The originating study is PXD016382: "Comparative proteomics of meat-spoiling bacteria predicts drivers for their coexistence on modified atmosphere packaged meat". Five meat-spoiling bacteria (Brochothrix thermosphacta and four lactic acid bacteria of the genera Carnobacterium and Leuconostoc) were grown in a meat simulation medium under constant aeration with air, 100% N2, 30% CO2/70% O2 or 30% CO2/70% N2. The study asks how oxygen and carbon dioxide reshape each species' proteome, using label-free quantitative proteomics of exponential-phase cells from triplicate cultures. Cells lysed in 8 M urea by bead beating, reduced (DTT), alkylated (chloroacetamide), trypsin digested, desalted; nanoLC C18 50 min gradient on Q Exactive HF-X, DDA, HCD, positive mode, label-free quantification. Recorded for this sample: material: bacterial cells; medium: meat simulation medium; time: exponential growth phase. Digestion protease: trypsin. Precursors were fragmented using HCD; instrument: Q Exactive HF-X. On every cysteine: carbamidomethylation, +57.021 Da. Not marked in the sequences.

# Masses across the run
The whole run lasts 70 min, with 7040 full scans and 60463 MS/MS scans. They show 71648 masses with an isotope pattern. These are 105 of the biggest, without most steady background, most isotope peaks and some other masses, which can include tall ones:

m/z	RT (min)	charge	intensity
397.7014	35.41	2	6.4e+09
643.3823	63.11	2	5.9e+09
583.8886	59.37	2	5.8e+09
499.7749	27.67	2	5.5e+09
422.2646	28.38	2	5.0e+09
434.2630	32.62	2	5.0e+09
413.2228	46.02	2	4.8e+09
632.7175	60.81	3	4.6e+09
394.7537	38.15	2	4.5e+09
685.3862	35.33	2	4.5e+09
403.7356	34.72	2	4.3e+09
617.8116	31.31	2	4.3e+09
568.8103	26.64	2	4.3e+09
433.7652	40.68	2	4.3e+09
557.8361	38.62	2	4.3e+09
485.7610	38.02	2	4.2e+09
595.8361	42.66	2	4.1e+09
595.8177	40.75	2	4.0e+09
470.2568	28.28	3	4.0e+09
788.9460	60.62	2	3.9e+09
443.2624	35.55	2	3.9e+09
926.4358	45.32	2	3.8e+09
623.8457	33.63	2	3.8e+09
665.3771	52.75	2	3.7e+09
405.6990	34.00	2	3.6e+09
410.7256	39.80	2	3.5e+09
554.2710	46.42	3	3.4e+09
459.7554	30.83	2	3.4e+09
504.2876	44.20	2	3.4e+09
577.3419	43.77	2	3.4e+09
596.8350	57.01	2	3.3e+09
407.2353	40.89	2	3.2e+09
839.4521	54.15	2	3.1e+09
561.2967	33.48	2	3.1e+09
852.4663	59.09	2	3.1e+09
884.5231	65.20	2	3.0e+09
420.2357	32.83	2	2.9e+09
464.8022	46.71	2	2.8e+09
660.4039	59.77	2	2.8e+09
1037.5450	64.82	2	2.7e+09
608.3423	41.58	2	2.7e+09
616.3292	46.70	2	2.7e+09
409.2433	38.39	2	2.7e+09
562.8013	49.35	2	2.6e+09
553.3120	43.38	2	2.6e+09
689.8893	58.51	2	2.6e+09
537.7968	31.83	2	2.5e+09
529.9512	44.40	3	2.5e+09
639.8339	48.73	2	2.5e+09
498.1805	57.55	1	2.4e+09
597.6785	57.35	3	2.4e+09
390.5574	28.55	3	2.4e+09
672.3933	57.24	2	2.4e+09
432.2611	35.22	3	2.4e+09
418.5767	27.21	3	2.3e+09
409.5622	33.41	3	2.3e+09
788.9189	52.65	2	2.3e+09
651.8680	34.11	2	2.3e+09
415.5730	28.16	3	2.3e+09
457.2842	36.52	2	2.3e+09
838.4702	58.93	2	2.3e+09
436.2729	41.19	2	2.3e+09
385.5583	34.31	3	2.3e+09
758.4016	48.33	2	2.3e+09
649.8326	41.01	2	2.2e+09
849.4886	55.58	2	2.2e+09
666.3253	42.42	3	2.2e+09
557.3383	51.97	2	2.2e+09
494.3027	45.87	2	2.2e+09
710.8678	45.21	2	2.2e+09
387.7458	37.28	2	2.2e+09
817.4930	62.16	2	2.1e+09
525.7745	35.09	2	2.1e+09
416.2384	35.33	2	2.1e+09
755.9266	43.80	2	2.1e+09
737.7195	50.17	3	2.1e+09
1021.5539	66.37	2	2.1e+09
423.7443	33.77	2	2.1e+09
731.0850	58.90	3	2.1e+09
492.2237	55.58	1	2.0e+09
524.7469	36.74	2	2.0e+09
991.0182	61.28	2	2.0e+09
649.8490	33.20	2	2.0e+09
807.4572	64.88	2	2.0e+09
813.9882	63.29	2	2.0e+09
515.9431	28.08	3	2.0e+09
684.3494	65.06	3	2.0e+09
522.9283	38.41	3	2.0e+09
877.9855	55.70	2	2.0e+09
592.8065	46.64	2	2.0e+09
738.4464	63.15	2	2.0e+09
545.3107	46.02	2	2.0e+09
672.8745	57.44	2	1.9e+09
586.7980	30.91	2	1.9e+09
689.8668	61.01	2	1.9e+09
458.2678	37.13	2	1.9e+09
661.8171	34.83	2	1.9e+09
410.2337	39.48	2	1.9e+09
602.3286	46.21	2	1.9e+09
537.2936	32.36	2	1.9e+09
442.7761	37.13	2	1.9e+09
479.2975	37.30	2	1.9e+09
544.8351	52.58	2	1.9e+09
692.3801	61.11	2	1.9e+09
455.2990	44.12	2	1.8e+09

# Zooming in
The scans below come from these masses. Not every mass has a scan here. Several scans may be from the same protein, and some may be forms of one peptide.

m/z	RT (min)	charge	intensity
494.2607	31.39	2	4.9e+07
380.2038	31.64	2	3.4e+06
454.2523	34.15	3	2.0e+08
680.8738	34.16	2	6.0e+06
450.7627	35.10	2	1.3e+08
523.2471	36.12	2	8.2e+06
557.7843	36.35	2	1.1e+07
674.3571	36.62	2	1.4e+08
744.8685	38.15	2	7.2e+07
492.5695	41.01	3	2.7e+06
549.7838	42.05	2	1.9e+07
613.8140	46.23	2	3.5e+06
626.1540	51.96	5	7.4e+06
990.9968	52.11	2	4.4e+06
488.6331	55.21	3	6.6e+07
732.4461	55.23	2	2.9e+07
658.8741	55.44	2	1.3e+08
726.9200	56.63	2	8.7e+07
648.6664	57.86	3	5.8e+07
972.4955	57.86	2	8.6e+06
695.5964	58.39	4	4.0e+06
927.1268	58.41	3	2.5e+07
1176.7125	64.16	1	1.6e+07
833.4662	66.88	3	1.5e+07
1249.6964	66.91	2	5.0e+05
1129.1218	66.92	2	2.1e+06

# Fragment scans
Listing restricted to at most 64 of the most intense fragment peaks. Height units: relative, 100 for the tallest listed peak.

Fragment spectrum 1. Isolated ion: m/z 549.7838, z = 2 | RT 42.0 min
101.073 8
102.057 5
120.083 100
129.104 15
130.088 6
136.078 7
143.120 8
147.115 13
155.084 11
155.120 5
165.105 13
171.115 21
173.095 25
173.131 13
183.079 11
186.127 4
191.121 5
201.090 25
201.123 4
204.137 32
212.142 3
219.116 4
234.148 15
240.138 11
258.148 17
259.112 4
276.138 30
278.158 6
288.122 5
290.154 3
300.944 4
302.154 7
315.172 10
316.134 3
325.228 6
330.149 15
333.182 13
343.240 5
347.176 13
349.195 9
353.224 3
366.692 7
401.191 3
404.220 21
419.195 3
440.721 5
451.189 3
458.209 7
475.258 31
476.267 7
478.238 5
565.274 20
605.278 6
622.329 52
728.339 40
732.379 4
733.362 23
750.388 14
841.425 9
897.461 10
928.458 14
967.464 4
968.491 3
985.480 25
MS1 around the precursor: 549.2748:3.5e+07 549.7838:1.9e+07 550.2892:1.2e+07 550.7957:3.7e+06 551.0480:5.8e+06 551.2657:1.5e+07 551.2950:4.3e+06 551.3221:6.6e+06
Ion assignments:
147.115 y1+ +K
278.158 y2+ +M
349.195 y3+ +A
478.238 y4+ +E
565.274 y5+ +S
728.339 y6+ +Y
841.425 y7+ +L
928.458 y8+ +S
985.480 y9+ +G
171.115 b2+ +LG
258.148 b3+ +S
129.104 y1-H2O+
130.088 y1-NH3+
967.464 y9-H2O+
240.138 b3-H2O+
353.224 b4-H2O+
143.120 a2+
288.122 internal SEA
451.189 internal YSEA
102.057 E immonium
136.078 Y immonium
Candidate peptides:
1. LGSLYSEAMK (confidence 90%)
Probably mixed in: EAFQFAAEGK, charge 2, m/z 549.28; its peaks: b2+ 201.090, y2+ 204.137, y3+ 333.182, y4+ 404.220, y5+ 475.258, y6+ 622.329, y7+ 750.388, y8+ 897.461, y9+ 968.491

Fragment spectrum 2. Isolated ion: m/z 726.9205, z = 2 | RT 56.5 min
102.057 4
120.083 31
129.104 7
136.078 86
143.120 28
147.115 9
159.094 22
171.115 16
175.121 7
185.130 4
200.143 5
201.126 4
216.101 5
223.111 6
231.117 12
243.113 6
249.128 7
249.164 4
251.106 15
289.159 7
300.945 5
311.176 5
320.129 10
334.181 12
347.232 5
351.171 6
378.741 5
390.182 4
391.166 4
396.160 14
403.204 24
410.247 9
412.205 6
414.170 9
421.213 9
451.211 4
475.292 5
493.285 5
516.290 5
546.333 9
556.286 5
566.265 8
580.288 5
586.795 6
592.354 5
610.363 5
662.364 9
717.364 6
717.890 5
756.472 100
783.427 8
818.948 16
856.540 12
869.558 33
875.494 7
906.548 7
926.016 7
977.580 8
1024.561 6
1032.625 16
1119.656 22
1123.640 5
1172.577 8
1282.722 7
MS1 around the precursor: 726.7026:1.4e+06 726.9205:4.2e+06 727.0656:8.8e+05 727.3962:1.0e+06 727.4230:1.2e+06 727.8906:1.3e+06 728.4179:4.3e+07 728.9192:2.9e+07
Ion assignments:
147.115 y1+ +K
347.232 y3+ +TV
475.292 y4+ +Q
546.333 y5+ +A
756.472 y7+ +PL
378.741 y7++
869.558 y8+ +L
1032.625 y9+ +Y
1119.656 y10+ +S
1282.722 y11+ +Y
171.115 b2+ +GI
334.181 b3+ +Y
421.213 b4+ +S
129.104 y1-H2O+
403.204 b4-H2O+
566.265 b5-H2O+
143.120 a2+
185.130 internal LA
201.126 internal TV
223.111 internal YS-CO
251.106 internal YS
396.160 internal YSY-H2O
410.247 internal PLAQ
414.170 internal YSY
610.363 internal PLAQTV
136.078 Y immonium
Candidate peptides:
1. GIYSYLPLAQTVK (confidence 99%)

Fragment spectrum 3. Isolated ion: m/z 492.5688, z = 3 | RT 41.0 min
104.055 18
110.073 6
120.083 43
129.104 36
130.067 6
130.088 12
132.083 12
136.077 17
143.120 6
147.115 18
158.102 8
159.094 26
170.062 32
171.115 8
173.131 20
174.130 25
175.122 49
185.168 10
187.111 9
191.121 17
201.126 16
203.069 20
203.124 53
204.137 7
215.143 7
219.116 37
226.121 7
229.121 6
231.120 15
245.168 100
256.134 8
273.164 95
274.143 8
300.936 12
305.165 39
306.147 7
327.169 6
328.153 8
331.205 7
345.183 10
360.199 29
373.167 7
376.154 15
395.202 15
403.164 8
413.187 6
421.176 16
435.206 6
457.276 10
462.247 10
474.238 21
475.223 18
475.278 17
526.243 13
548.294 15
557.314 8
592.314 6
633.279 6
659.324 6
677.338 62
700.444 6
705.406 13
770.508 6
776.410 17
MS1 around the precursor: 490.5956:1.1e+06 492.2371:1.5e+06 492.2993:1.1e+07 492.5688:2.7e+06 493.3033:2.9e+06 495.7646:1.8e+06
Ion assignments: none
Candidate peptides: no peptide assigned

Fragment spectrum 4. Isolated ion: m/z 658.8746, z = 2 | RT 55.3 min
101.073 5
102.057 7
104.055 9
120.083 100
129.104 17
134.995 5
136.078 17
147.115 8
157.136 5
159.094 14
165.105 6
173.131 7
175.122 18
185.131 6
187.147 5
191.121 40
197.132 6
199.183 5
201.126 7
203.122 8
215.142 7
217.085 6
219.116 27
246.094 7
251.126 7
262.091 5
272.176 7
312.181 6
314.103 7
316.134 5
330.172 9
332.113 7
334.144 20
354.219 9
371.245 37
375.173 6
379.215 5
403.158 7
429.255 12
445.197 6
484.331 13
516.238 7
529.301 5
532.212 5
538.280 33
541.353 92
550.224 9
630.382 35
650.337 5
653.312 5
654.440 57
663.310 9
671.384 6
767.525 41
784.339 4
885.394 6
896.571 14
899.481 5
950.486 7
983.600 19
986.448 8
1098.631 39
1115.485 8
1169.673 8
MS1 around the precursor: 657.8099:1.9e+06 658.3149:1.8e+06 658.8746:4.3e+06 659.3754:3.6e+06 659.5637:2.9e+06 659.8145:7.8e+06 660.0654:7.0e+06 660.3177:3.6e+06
Ion assignments:
175.122 y1+ +R
371.245 y3+ +PV
484.331 y4+ +L
541.353 y5+ +G
654.440 y6+ +I
767.525 y7+ +L
896.571 y8+ +E
983.600 y9+ +S
1098.631 y10+ +D
1169.673 y11+ +A
219.116 b2+ +FA
334.144 b3+ +D
550.224 b5+ +SE
663.310 b6+ +L
354.219 y3-NH3+
316.134 b3-H2O+
532.212 b5-H2O+
191.121 a2+
197.132 internal PV
217.085 internal SE
314.103 internal DSE-H2O
330.172 internal SEL
332.113 internal DSE
445.197 internal DSEL
102.057 E immonium
120.083 F immonium
Candidate peptides:
1. FADSELIGLPVR (confidence 99%)

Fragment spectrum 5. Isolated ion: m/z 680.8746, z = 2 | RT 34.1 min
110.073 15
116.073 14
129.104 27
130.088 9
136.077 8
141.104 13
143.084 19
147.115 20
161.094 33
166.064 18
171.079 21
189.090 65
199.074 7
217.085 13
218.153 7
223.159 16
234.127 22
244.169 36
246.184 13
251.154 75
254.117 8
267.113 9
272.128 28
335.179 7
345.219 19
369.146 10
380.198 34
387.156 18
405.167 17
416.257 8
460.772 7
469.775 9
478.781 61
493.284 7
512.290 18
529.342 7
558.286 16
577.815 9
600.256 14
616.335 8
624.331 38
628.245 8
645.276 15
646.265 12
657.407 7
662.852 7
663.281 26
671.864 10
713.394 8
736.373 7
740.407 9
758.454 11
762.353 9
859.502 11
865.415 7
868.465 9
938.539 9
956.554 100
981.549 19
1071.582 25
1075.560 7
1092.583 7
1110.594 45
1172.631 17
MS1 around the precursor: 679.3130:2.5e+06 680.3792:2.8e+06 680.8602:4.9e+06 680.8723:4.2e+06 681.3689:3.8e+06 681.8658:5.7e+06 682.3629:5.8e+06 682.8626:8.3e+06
Ion assignments:
147.115 y1+ +K
246.184 y2+ +V
512.290 y4+ +HE
740.407 y6+ +LD
868.465 y7+ +Q
981.549 y8+ +L
1110.594 y9+ +E
624.331 y10++ +H
251.154 b2+ +LH
380.198 b3+ +E
493.284 b4+ +L
558.286 b9++
129.104 y1-H2O+
130.088 y1-NH3+
1092.583 y9-H2O+
223.159 a2+
671.864 precursor-H2O++
110.073 H immonium
Candidate peptides:
1. LHELQLDHEVK (confidence 99%)

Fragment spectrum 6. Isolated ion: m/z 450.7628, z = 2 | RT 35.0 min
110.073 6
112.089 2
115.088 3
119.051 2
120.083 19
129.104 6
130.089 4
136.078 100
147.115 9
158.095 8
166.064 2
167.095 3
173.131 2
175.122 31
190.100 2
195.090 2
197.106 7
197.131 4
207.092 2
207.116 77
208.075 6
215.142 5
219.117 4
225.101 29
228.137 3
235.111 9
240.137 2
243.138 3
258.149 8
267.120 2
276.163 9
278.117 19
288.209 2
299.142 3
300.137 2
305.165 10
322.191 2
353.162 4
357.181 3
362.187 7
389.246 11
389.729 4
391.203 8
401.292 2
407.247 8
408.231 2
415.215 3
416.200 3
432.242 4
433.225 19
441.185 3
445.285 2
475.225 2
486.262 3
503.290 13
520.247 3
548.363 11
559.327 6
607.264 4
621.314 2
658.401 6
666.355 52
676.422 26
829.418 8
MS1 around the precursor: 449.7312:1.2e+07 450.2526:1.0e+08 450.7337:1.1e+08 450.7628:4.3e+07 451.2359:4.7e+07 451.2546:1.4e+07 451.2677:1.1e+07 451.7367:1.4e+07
Ion assignments:
175.122 y1+ +R
288.209 y2+ +I
401.292 y3+ +L
548.363 y4+ +F
676.422 y5+ +Q
407.247 y6++ +H
225.101 b2+ +SH
353.162 b3+ +Q
158.095 y1-NH3+
207.092 b2-H2O+
197.106 a2+
110.073 H immonium
112.089 R-NH3 immonium
120.083 F immonium
Candidate peptides:
1. SHQFLIR (confidence 99%)

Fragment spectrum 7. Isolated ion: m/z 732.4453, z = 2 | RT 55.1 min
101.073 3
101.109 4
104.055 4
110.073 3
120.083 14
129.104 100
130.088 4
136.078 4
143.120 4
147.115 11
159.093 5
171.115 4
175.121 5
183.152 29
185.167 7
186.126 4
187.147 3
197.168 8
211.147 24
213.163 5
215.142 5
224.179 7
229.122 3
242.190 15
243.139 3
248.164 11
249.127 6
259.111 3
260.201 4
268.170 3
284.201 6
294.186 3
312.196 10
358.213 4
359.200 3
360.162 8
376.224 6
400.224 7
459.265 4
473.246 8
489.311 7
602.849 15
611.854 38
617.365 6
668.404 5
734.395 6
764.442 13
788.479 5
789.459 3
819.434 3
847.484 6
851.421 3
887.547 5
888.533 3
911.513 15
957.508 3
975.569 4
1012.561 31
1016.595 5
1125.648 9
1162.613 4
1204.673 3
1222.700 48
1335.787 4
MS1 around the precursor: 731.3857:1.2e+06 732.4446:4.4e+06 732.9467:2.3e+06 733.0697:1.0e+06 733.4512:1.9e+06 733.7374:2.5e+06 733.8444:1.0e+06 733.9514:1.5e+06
Ion assignments:
147.115 y1+ +K
248.164 y2+ +T
376.224 y3+ +Q
489.311 y4+ +I
617.365 y5+ +Q
764.442 y6+ +F
911.513 y7+ +F
1012.561 y8+ +T
1125.648 y9+ +L
1222.700 y10+ +P
611.854 y10++
1335.787 y11+ +L
242.190 b2+ +KL
129.104 y1-H2O+
130.088 y1-NH3+
358.213 y3-H2O+
359.200 y3-NH3+
602.849 y10-H2O++
224.179 b2-H2O+
101.109 a1+
183.152 internal LP-CO
187.147 internal LT-CO
211.147 internal LP
215.142 internal LT
249.127 internal TF
294.186 internal PLT-H2O
312.196 internal PLT
459.265 internal PLTF
734.395 internal PLTFFQ
101.073 Q immonium
120.083 F immonium
Candidate peptides:
1. KLPLTFFQIQTK (confidence 99%)

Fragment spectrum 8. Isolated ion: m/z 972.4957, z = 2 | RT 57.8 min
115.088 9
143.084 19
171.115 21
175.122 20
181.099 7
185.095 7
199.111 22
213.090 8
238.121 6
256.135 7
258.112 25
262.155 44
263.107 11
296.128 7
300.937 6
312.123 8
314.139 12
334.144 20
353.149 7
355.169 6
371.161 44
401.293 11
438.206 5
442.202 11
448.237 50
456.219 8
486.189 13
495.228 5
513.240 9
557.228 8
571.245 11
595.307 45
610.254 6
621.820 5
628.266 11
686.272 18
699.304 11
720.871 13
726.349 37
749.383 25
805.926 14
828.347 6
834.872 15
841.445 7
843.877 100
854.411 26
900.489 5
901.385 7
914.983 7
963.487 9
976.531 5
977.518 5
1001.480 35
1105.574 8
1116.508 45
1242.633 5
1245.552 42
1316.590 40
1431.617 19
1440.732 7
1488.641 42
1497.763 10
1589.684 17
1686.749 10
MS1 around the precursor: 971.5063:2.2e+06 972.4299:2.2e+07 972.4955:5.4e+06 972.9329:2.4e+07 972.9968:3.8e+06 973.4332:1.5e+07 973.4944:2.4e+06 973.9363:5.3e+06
Ion assignments:
175.122 y1+ +R
401.293 y3+ +LL
976.531 y8+
1105.574 y9+ +E
1242.633 y10+ +H
621.820 y10++
1440.732 y12+ +PT
720.871 y12++
1497.763 y13+ +G
749.383 y13++
805.926 y14++ +L
841.445 y15++ +A
914.983 y16++ +F
263.107 b2+ +DF
334.144 b3+ +A
963.487 precursor-H2O++
Candidate peptides:
1. DFALGPTHEEMVTDLLR (confidence 99%)
Probably mixed in: AADPTGDAEDFQMFWSR, charge 2, m/z 972.43; its peaks: b2+ 143.084, b3+ 258.112, y2+ 262.155, b4+ 355.169, y3+ 448.237, b6+ 513.240, y4+ 595.307, b7+ 628.266, b8+ 699.304, y5+ 726.349, b9+ 828.347, y6+ 854.411, y7+ 1001.480, y8+ 1116.508, y9+ 1245.552, y10+ 1316.590, y11+ 1431.617, y12+ 1488.641, y13+ 1589.684, y14+ 1686.749

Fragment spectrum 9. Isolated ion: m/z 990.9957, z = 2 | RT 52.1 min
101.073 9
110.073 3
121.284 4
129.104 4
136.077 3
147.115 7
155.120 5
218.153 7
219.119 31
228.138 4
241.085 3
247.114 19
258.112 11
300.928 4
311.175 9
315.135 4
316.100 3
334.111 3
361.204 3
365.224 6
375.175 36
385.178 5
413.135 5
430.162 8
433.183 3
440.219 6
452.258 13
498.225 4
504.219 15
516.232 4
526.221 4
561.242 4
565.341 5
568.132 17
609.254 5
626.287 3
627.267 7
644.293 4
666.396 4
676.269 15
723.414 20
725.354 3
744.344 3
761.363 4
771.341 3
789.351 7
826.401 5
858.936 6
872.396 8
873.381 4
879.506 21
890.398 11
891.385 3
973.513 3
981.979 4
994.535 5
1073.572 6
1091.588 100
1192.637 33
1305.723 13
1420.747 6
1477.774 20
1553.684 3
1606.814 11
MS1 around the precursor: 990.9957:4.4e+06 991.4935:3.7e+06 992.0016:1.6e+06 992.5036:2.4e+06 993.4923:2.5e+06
Ion assignments:
147.115 y1+ +K
218.153 y2+ +A
365.224 y3+ +F
452.258 y4+ +S
565.341 y5+ +L
666.396 y6+ +T
723.414 y7+ +G
879.506 y9+ +GV
994.535 y10+ +D
1091.588 y11+ +P
1192.637 y12+ +T
1305.723 y13+ +L
1420.747 y14+ +D
1477.774 y15+ +G
1606.814 y16+ +E
247.114 b2+ +M(+15.99)V
375.175 b3+ +Q
504.219 b4+ +E
561.242 b5+ +G
676.269 b6+ +D
789.351 b7+ +L
890.398 b8+ +T
129.104 y1-H2O+
1073.572 y11-H2O+
858.936 y17-H2O++
311.175 b3-CH4SO+
440.219 b4-CH4SO+
725.354 b7-CH4SO+
771.341 b7-H2O+
826.401 b8-CH4SO+
872.396 b8-H2O+
873.381 b8-NH3+
219.119 a2+
761.363 a7+
228.138 internal VQ
258.112 internal QE
315.135 internal QEG
430.162 internal QEGD
101.073 Q immonium
Candidate peptides:
1. M(+15.99)VQEGDLTPDGVGTLSFAK (confidence 99%)

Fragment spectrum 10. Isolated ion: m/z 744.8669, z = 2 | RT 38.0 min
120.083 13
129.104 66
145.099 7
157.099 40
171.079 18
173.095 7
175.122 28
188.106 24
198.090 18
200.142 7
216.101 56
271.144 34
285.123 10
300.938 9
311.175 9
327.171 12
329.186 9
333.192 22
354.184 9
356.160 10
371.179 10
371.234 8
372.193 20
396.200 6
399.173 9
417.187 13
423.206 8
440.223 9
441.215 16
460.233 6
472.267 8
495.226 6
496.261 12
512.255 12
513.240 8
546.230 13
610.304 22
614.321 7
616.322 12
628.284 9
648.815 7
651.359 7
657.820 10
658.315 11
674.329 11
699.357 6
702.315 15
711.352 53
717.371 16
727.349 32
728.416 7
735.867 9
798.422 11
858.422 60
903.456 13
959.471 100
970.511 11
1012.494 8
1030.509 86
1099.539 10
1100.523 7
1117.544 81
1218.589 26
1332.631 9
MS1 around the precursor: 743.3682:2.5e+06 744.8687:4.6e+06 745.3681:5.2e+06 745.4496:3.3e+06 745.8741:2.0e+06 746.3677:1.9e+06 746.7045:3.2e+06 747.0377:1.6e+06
Ion assignments:
175.122 y1+ +R
333.192 y3+ +GT
496.261 y4+ +Y
610.304 y5+ +N
711.352 y6+ +T
858.422 y7+ +F
959.471 y8+ +T
1030.509 y9+ +A
1117.544 y10+ +S
1218.589 y11+ +T
1332.631 y12+ +N
157.099 b2+ +GV
271.144 b3+ +N
372.193 b4+ +T
1012.494 y9-H2O+
1099.539 y10-H2O+
1100.523 y10-NH3+
657.820 y12-H2O++
354.184 b4-H2O+
441.215 b5-H2O+
512.255 b6-H2O+
513.240 b6-NH3+
129.104 a2+
735.867 precursor-H2O++
145.099 internal AT-CO
173.095 internal AT
188.106 internal NT-CO
198.090 internal NT-H2O
216.101 internal NT
120.083 F immonium
658.315 y12-H2O++ M+1
Candidate peptides:
1. GVNTSATFTNYGTR (confidence 99%)

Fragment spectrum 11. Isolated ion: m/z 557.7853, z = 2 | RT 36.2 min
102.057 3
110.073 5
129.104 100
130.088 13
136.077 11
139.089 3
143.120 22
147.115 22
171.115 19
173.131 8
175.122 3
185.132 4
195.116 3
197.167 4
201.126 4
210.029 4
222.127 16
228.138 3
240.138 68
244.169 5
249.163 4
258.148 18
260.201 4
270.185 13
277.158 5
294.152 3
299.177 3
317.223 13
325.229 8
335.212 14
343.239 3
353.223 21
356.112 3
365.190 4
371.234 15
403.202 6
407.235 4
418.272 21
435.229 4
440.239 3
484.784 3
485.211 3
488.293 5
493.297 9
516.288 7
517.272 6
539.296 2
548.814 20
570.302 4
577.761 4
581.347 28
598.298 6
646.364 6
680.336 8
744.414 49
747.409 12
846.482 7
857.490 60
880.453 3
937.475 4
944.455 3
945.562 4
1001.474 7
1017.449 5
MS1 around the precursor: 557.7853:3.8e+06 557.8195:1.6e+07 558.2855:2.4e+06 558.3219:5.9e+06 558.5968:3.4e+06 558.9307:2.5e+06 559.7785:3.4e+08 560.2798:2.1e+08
Compared with scan 1, the neutral mass is about 16.00 Da heavier. Shared peaks include that scan's b2+, b3+ and y1+. Shifted by that mass: scan 1's y3+ to 365.190, y8+ to 944.455, y9+ to 1001.474.
Ion assignments:
147.115 y1+ +K
294.152 y2+ +M(+15.99)
365.190 y3+ +A
944.455 y8+
1001.474 y9+ +G
171.115 b2+ +LG
258.148 b3+ +S
371.234 b4+ +L
129.104 y1-H2O+
130.088 y1-NH3+
517.272 y5-CH4SO+
680.336 y6-CH4SO+
880.453 y8-CH4SO+
937.475 y9-CH4SO+
240.138 b3-H2O+
353.223 b4-H2O+
516.288 b5-H2O+
143.120 a2+
343.239 a4+
102.057 E immonium
136.077 Y immonium
Candidate peptides:
1. LGSLYSEAM(+15.99)K (confidence 99%)
Probably mixed in: VAVVTGSAGGLGK, charge 2, m/z 558.34; its peaks: b3+ 270.185, y3+ 317.223, y8+ 646.364, y9+ 747.409, y10+ 846.482

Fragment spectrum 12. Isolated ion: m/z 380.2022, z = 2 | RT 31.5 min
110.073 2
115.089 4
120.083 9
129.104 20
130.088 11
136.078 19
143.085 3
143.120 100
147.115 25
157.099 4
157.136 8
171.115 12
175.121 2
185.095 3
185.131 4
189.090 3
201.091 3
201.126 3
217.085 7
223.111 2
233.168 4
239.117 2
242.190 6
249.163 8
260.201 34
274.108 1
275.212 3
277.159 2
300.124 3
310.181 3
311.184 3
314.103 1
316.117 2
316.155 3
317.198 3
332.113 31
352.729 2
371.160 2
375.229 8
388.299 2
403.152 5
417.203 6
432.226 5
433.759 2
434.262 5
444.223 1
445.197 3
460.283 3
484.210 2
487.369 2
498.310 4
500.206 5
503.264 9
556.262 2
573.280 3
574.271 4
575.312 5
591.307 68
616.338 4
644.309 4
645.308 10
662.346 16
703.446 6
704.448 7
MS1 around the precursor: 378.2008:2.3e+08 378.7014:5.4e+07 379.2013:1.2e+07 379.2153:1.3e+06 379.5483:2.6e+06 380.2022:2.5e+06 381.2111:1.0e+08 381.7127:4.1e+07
Ion assignments:
147.115 y1+ +K
260.201 y2+ +I
460.283 y4+ +AE
575.312 y5+ +D
662.346 y6+ +S
185.095 b2+ +PS
300.124 b3+ +D
371.160 b4+ +A
500.206 b5+ +E
129.104 y1-H2O+
130.088 y1-NH3+
242.190 y2-H2O+
157.099 a2+
274.108 internal SDA
316.117 internal DAE
403.152 internal SDAE
Candidate peptides:
1. PSDAEIK (confidence 99%)

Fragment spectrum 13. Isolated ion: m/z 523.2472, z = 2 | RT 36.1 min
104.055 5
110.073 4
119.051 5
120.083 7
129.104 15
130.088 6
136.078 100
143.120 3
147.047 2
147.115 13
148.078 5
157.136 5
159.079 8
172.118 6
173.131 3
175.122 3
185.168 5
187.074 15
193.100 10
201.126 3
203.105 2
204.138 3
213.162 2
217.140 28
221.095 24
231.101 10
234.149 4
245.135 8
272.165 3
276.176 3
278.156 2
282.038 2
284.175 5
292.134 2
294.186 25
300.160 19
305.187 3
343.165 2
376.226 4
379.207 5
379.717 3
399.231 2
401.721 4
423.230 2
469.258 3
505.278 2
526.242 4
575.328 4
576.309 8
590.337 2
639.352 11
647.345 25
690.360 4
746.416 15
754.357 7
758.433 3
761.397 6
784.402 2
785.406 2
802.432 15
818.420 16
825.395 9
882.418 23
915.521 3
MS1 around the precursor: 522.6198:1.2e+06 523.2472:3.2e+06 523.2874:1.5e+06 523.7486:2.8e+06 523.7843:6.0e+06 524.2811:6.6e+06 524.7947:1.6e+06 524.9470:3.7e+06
Ion assignments:
147.115 y1+ +K
278.156 y2+ +M
379.207 y3+ +T
526.242 y4+ +M(+15.99)
754.357 y6+ +DL
825.395 y7+ +A
882.418 y8+ +G
221.095 b2+ +YG
292.134 b3+ +A
129.104 y1-H2O+
130.088 y1-NH3+
575.328 y5-CH4SO+
690.360 y6-CH4SO+
761.397 y7-CH4SO+
818.420 y8-CH4SO+
193.100 a2+
104.055 M immonium
136.078 Y immonium
Candidate peptides:
1. YGADLM(+15.99)TMK (confidence 99%)
Probably mixed in: DALVAAEAASK, charge 2, m/z 523.29; its peaks: b2+ 187.074, y2+ 234.149, b3+ 300.160, y3+ 305.187, y4+ 376.226, b4+ 399.231, y6+ 576.309, y7+ 647.345, y8+ 746.416

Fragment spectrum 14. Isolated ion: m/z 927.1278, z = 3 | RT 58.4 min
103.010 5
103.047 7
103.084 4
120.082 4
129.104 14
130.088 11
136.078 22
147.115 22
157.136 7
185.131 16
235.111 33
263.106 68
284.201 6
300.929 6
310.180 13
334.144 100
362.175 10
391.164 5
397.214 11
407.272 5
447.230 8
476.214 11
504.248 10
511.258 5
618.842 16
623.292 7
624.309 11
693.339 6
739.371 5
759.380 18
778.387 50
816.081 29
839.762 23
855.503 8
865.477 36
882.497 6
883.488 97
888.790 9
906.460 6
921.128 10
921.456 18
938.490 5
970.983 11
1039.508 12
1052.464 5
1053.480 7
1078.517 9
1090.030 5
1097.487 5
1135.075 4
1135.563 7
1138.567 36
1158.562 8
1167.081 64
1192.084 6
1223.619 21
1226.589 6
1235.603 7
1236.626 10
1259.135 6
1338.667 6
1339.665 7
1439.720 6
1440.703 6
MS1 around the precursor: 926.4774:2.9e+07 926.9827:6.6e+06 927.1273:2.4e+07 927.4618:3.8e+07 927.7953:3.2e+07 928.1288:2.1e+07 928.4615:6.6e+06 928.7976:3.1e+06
Relative to scan 8, this peptide measures about 835.38 Da heavier. The peaks in common include that scan's b2+ and b3+. Moved by the same mass, divided by the ion's charge: scan 8's y10++ to 1039.508 (y17++ here), y12++ to 1138.567 (y19++ here), y13++ to 1167.081 (y20++ here), y14++ to 1223.619 (y21++ here), y15++ to 1259.135 (y22++ here).
Ion assignments:
147.115 y1+ +K
310.180 y2+ +Y
397.214 y3+ +S
511.258 y4+ +N
739.371 y6+ +DI
618.842 y10++
906.460 y15++
970.983 y16++ +E
1039.508 y17++ +H
1090.030 y18++ +T
1138.567 y19++ +P
1167.081 y20++ +G
1223.619 y21++ +L
816.081 y21+++
1259.135 y22++ +A
839.762 y22+++
263.106 b2+ +DF
334.144 b3+ +A
447.230 b4+ +L
504.248 b5+ +G
1078.517 b19++
1192.084 b21++ +IN
1235.603 b22++ +S
129.104 y1-H2O+
130.088 y1-NH3+
1158.562 y20-NH3++
1226.589 b22-H2O++
235.111 a2+
921.128 precursor-H2O+++
921.456 precursor-NH3+++
157.136 internal AL-CO
185.131 internal AL
120.082 F immonium
136.078 Y immonium
Candidate peptides:
1. DFALGPTHEEMVTDLLRDDINSYK (confidence 99%)

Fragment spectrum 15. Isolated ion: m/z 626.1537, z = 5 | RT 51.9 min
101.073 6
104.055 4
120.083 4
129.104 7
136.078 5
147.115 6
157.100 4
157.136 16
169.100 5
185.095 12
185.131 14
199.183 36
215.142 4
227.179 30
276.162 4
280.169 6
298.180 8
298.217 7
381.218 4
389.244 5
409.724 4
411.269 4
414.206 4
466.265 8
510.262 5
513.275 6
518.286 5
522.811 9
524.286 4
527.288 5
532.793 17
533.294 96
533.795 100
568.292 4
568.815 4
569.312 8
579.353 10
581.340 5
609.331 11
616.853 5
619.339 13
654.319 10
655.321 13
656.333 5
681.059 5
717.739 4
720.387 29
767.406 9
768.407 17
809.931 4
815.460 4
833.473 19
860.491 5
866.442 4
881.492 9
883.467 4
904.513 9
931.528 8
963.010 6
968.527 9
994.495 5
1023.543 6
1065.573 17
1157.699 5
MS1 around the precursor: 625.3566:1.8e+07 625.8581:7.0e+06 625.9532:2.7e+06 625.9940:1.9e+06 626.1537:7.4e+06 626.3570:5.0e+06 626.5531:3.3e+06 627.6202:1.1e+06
Ion assignments:
147.115 y1+ +K
276.162 y2+ +E
389.244 y3+ +I
518.286 y4+ +E
619.339 y5+ +T
720.387 y6+ +T
833.473 y7+ +L
904.513 y8+ +A
227.179 b2+ +LL
298.217 b3+ +A
931.528 b8+
466.265 b8++
522.811 b9++ +L
1157.699 b10+ +I
579.353 b10++
717.739 b19+++
129.104 y1-H2O+
815.460 y7-H2O+
199.183 a2+
101.073 Q immonium
136.078 Y immonium
Candidate peptides:
1. LLAPYHVHLIPIKPADEDQAALTTEIEK isolated at M+1 (confidence 90%)

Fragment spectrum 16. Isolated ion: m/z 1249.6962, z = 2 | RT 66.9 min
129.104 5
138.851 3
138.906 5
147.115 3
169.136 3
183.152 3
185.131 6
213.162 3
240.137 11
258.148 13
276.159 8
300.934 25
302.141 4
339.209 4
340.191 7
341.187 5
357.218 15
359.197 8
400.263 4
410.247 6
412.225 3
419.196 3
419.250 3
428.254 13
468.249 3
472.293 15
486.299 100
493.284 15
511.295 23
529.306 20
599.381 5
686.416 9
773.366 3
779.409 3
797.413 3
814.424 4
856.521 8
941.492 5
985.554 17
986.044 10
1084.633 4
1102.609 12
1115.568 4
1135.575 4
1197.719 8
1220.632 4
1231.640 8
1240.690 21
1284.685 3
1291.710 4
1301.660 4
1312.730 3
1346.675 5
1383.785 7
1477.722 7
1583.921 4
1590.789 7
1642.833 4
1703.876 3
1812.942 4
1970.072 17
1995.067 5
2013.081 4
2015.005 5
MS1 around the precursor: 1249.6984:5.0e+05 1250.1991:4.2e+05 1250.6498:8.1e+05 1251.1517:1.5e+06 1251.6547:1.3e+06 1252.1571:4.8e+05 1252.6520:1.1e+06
Ion assignments:
147.115 y1+ +K
276.159 y2+ +E
486.299 y4+ +PI
599.381 y5+ +I
686.416 y6+ +S
856.521 y8+ +GL
985.554 y9+ +E
1084.633 y10+ +V
1197.719 y11+ +L
1312.730 y12+ +D
1383.785 y13+ +A
1583.921 y15+ +SI
1970.072 y19+
258.148 b2+ +EK
357.218 b3+ +V
428.254 b4+ +A
529.306 b5+ +T
814.424 b8+ +PGM
1115.568 b11+ +TSI
1301.660 b13+ +AD
1642.833 b16+ +LVE
1812.942 b18+ +GL
2013.081 b20+ +SI
129.104 y1-H2O+
240.137 b2-H2O+
339.209 b3-H2O+
340.191 b3-NH3+
410.247 b4-H2O+
511.295 b5-H2O+
941.492 b19-H2O++
1995.067 b20-H2O+
1240.690 precursor-H2O++
213.162 internal LV
Candidate peptides:
1. EKVATPGMTSIADLVEGLSIPIEK (confidence 99%)
Probably mixed in: AIATEPDVILMDEPFSALDPISR, charge 2, m/z 1250.65; its peaks: b2+ 185.131, y4+ 472.293, b8+ 797.413, y11+ 1231.640, y12+ 1346.675, y13+ 1477.722, y14+ 1590.789, y15+ 1703.876

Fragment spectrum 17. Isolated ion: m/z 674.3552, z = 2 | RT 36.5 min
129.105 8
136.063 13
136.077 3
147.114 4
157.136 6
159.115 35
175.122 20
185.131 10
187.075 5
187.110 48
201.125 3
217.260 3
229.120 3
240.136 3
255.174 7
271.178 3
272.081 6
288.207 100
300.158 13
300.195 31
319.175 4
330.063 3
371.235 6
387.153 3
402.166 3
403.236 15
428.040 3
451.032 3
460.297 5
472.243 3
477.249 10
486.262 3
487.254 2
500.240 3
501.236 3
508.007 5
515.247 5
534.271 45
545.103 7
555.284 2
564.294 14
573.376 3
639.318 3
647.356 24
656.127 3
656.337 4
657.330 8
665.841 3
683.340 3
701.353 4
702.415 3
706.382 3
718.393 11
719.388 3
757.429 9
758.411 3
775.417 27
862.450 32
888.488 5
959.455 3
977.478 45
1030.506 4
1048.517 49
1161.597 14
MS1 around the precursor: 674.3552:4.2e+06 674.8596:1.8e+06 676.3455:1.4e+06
Ion assignments:
175.122 y1+ +R
319.175 y3+ +GS
477.249 y5+ +GT
534.271 y6+ +G
647.356 y7+ +I
718.393 y8+ +A
775.417 y9+ +G
862.450 y10+ +S
977.478 y11+ +D
1048.517 y12+ +A
1161.597 y13+ +I
187.110 b2+ +SV
300.195 b3+ +I
371.235 b4+ +A
486.262 b5+ +D
701.353 b8+ +SGA
1030.506 y12-H2O+
555.284 b6-H2O+
683.340 b8-H2O+
159.115 a2+
665.841 precursor-NH3++
157.136 internal IA-CO
185.131 internal IA
187.075 internal AD
300.158 internal IAD
Candidate peptides:
1. SVIADSGAIGGTGSR (confidence 99%)

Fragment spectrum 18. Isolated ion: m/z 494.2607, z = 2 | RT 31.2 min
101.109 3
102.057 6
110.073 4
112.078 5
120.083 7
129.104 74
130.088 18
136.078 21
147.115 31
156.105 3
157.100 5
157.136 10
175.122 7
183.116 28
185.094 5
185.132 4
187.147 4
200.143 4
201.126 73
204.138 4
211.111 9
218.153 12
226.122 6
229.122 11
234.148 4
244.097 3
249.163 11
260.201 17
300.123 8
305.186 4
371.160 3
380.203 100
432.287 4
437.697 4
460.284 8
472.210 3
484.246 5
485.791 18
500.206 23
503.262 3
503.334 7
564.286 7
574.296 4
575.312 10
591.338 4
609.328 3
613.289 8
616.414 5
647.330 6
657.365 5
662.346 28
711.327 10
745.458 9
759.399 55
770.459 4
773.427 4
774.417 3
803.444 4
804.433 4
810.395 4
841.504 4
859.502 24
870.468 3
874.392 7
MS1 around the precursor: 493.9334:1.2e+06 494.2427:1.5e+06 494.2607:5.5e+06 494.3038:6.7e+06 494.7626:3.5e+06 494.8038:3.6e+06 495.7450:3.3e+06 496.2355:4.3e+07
Relative to scan 12, the neutral mass is about 228.12 Da heavier. The peaks in common include scan 12's y1+, y2+, y4+, y5+ and y6+.
Ion assignments:
147.115 y1+ +K
260.201 y2+ +I
460.284 y4+ +AE
575.312 y5+ +D
662.346 y6+ +S
759.399 y7+ +P
380.203 y7++
229.122 b2+ +EV
129.104 y1-H2O+
130.088 y1-NH3+
211.111 b2-H2O+
102.057 a1+
201.126 a2+
157.100 internal PS-CO
185.094 internal PS
300.123 internal PSD
371.160 internal PSDA
500.206 internal PSDAE
613.289 internal PSDAEI
101.109 K immonium
Candidate peptides:
1. EVPSDAEIK (confidence 99%)
Probably mixed in: KNEIATLAK, charge 2, m/z 494.30; its peaks: y2+ 218.153, y4+ 432.287, y6+ 616.414, b6+ 657.365, y7+ 745.458, y8+ 859.502

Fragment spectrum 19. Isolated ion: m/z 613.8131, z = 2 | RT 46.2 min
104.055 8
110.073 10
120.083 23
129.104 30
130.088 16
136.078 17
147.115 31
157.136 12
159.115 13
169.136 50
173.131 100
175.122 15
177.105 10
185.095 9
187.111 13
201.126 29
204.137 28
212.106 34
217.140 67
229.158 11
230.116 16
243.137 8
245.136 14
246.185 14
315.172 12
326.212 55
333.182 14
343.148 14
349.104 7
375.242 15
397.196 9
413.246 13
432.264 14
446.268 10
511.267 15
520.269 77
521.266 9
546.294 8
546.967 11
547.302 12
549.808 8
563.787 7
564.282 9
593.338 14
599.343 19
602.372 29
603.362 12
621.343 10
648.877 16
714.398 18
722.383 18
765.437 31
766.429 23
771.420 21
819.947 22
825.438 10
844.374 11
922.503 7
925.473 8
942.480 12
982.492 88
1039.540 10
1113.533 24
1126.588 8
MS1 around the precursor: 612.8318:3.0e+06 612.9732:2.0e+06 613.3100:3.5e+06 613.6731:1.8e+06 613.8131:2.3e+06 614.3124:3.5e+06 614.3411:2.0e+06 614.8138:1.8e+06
Ion assignments:
175.122 y1+ +R
375.242 y3+ +IS
432.264 y4+ +G
602.372 y6+ +GL
765.437 y7+ +Y
925.473 y8+ +C
982.492 y9+ +G
1113.533 y10+ +M
245.136 b2+ +IM
217.140 a2+
349.104 internal MGC
104.055 M immonium
136.078 Y immonium
Candidate peptides:
1. IMGCYGLGISR (confidence 99%)

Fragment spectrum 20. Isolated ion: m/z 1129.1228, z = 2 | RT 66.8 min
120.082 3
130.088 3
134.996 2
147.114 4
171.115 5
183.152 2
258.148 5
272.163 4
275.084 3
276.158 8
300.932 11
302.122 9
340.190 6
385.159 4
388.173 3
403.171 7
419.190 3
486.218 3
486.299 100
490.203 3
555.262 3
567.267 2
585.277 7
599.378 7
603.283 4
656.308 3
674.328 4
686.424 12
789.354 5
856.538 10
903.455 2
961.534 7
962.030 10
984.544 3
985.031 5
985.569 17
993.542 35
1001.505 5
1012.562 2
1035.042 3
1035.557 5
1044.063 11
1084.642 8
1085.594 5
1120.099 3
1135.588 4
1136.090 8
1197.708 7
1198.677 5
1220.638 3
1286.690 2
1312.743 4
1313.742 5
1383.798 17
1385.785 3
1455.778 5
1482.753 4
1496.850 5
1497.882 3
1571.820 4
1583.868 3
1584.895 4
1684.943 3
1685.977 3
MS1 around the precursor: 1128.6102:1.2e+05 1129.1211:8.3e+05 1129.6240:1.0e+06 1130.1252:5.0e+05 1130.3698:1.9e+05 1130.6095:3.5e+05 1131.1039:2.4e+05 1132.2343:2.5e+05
Relative to scan 16, the neutral mass is about 241.15 Da lighter. The peaks in common include that scan's y5+, y6+, y8+, y9+, y10+, y11+, y12+ and y13+. Moved by the same mass: scan 16's b18+ to 1571.820 (b16+ here).
Ion assignments:
147.114 y1+ +K
276.158 y2+ +E
486.299 y4+ +PI
599.378 y5+ +I
686.424 y6+ +S
856.538 y8+ +GL
985.569 y9+ +E
1084.642 y10+ +V
1197.708 y11+ +L
1312.743 y12+ +D
1383.798 y13+ +A
1496.850 y14+ +I
1583.868 y15+ +S
1684.943 y16+ +T
993.542 y19++ +PGM(+15.99)
1044.063 y20++ +T
171.115 b2+ +VA
272.163 b3+ +T
674.328 b7+
1571.820 b16+
130.088 y1-NH3+
258.148 y2-H2O+
961.534 y19-CH4SO++
984.544 y19-H2O++
985.031 y19-NH3++
1035.042 y20-H2O++
1035.557 y20-NH3++
555.262 b6-H2O+
656.308 b7-H2O+
1120.099 precursor-H2O++
302.122 internal PGM(+15.99)
340.190 internal PIE
403.171 internal TPGM(+15.99)
490.203 internal PGM(+15.99)TS
603.283 internal PGM(+15.99)TSI
962.030 y19-CH4SO++ M+1
1313.742 y12+ M+1
Candidate peptides:
1. VATPGM(+15.99)TSIADLVEGLSIPIEK (confidence 99%)

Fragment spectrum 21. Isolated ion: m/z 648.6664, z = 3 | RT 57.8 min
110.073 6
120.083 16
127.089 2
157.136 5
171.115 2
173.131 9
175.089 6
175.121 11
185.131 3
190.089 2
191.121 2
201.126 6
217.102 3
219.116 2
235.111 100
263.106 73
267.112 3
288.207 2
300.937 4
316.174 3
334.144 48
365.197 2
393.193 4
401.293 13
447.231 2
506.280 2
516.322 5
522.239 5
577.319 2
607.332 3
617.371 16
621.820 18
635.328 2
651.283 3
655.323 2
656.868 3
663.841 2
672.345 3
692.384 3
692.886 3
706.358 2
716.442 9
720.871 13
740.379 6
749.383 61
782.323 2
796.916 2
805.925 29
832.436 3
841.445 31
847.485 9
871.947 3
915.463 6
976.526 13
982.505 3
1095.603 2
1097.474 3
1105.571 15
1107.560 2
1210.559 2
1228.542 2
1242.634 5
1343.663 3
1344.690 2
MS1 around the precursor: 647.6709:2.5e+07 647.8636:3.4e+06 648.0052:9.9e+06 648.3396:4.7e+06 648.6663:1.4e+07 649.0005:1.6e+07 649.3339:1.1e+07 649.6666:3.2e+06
Same neutral mass as scan 8, at another charge and at about the same time. Recurring here: scan 8's y8+, y9+, y10+, y10++, y12++, y13++, y14++ and y15++.
Ion assignments:
175.121 y1+ +R
288.207 y2+ +L
401.293 y3+ +L
516.322 y4+ +D
617.371 y5+ +T
716.442 y6+ +V
847.485 y7+ +M
976.526 y8+ +E
1105.571 y9+ +E
1242.634 y10+ +H
621.820 y10++
672.345 y11++ +T
720.871 y12++ +P
749.383 y13++ +G
805.925 y14++ +L
841.445 y15++ +A
263.106 b2+ +DF
334.144 b3+ +A
447.231 b4+ +L
1228.542 b11+
740.379 y13-H2O++
796.916 y14-H2O++
832.436 y15-H2O++
235.111 a2+
157.136 internal AL-CO
171.115 internal LG
173.131 internal VT-CO
185.131 internal AL
191.121 internal FA-CO
201.126 internal VT
219.116 internal FA
267.112 internal HE
393.193 internal GPTH
110.073 H immonium
120.083 F immonium
Candidate peptides:
1. DFALGPTHEEMVTDLLR (confidence 99%)

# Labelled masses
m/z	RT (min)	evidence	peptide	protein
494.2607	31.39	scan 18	EVPSDAEIK	proS
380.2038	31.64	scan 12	PSDAEIK	proS
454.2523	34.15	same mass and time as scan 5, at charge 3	LHELQLDHEVK	Uncharacterized protein (A0A2X0QQY7)
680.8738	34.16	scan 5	LHELQLDHEVK	Uncharacterized protein (A0A2X0QQY7)
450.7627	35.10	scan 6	SHQFLIR	proS
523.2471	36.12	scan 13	YGADLM(+15.99)TMK	proS
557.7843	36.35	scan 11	LGSLYSEAM(+15.99)K	proS
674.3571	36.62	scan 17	SVIADSGAIGGTGSR	proS
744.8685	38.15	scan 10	GVNTSATFTNYGTR	Uncharacterized protein (A0A2X0QQY7)
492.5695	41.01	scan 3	not assigned	-
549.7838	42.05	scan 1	LGSLYSEAMK	proS
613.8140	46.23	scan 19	IMGCYGLGISR	proS
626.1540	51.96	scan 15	LLAPYHVHLIPIKPADEDQAALTTEIEK isolated at M+1	proS
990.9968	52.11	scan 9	M(+15.99)VQEGDLTPDGVGTLSFAK	proS
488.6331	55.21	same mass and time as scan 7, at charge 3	KLPLTFFQIQTK	proS
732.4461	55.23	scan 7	KLPLTFFQIQTK	proS
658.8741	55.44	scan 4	FADSELIGLPVR	proS
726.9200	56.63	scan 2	GIYSYLPLAQTVK	proS
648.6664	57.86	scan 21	DFALGPTHEEMVTDLLR	proS
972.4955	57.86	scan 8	DFALGPTHEEMVTDLLR	proS
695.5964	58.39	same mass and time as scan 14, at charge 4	DFALGPTHEEMVTDLLRDDINSYK	proS
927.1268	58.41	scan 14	DFALGPTHEEMVTDLLRDDINSYK	proS
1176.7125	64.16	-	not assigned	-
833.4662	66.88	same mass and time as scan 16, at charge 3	EKVATPGMTSIADLVEGLSIPIEK	proS
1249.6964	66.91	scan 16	EKVATPGMTSIADLVEGLSIPIEK	proS
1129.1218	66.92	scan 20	VATPGM(+15.99)TSIADLVEGLSIPIEK	proS

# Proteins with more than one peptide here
- Scans 1, 2, 4, 6, 7, 8, 9, 11, 12, 13, 14, 15, 16, 17, 18, 19, 20 and 21: 16 peptides of Proline--tRNA ligase (proS, A0A1D2LKE3). These scans cover residues 13-28, 38-50, 89-97, 103-138, 194-208, 253-276, 386-404, 414-423, 437-447, 467-494 and 516-527 of its 566 residues.
- Scans 5 and 10: 2 peptides of Uncharacterized protein (BTBSAS_20258, A0A2X0QQY7). These scans cover residues 27-51 of its 61 residues.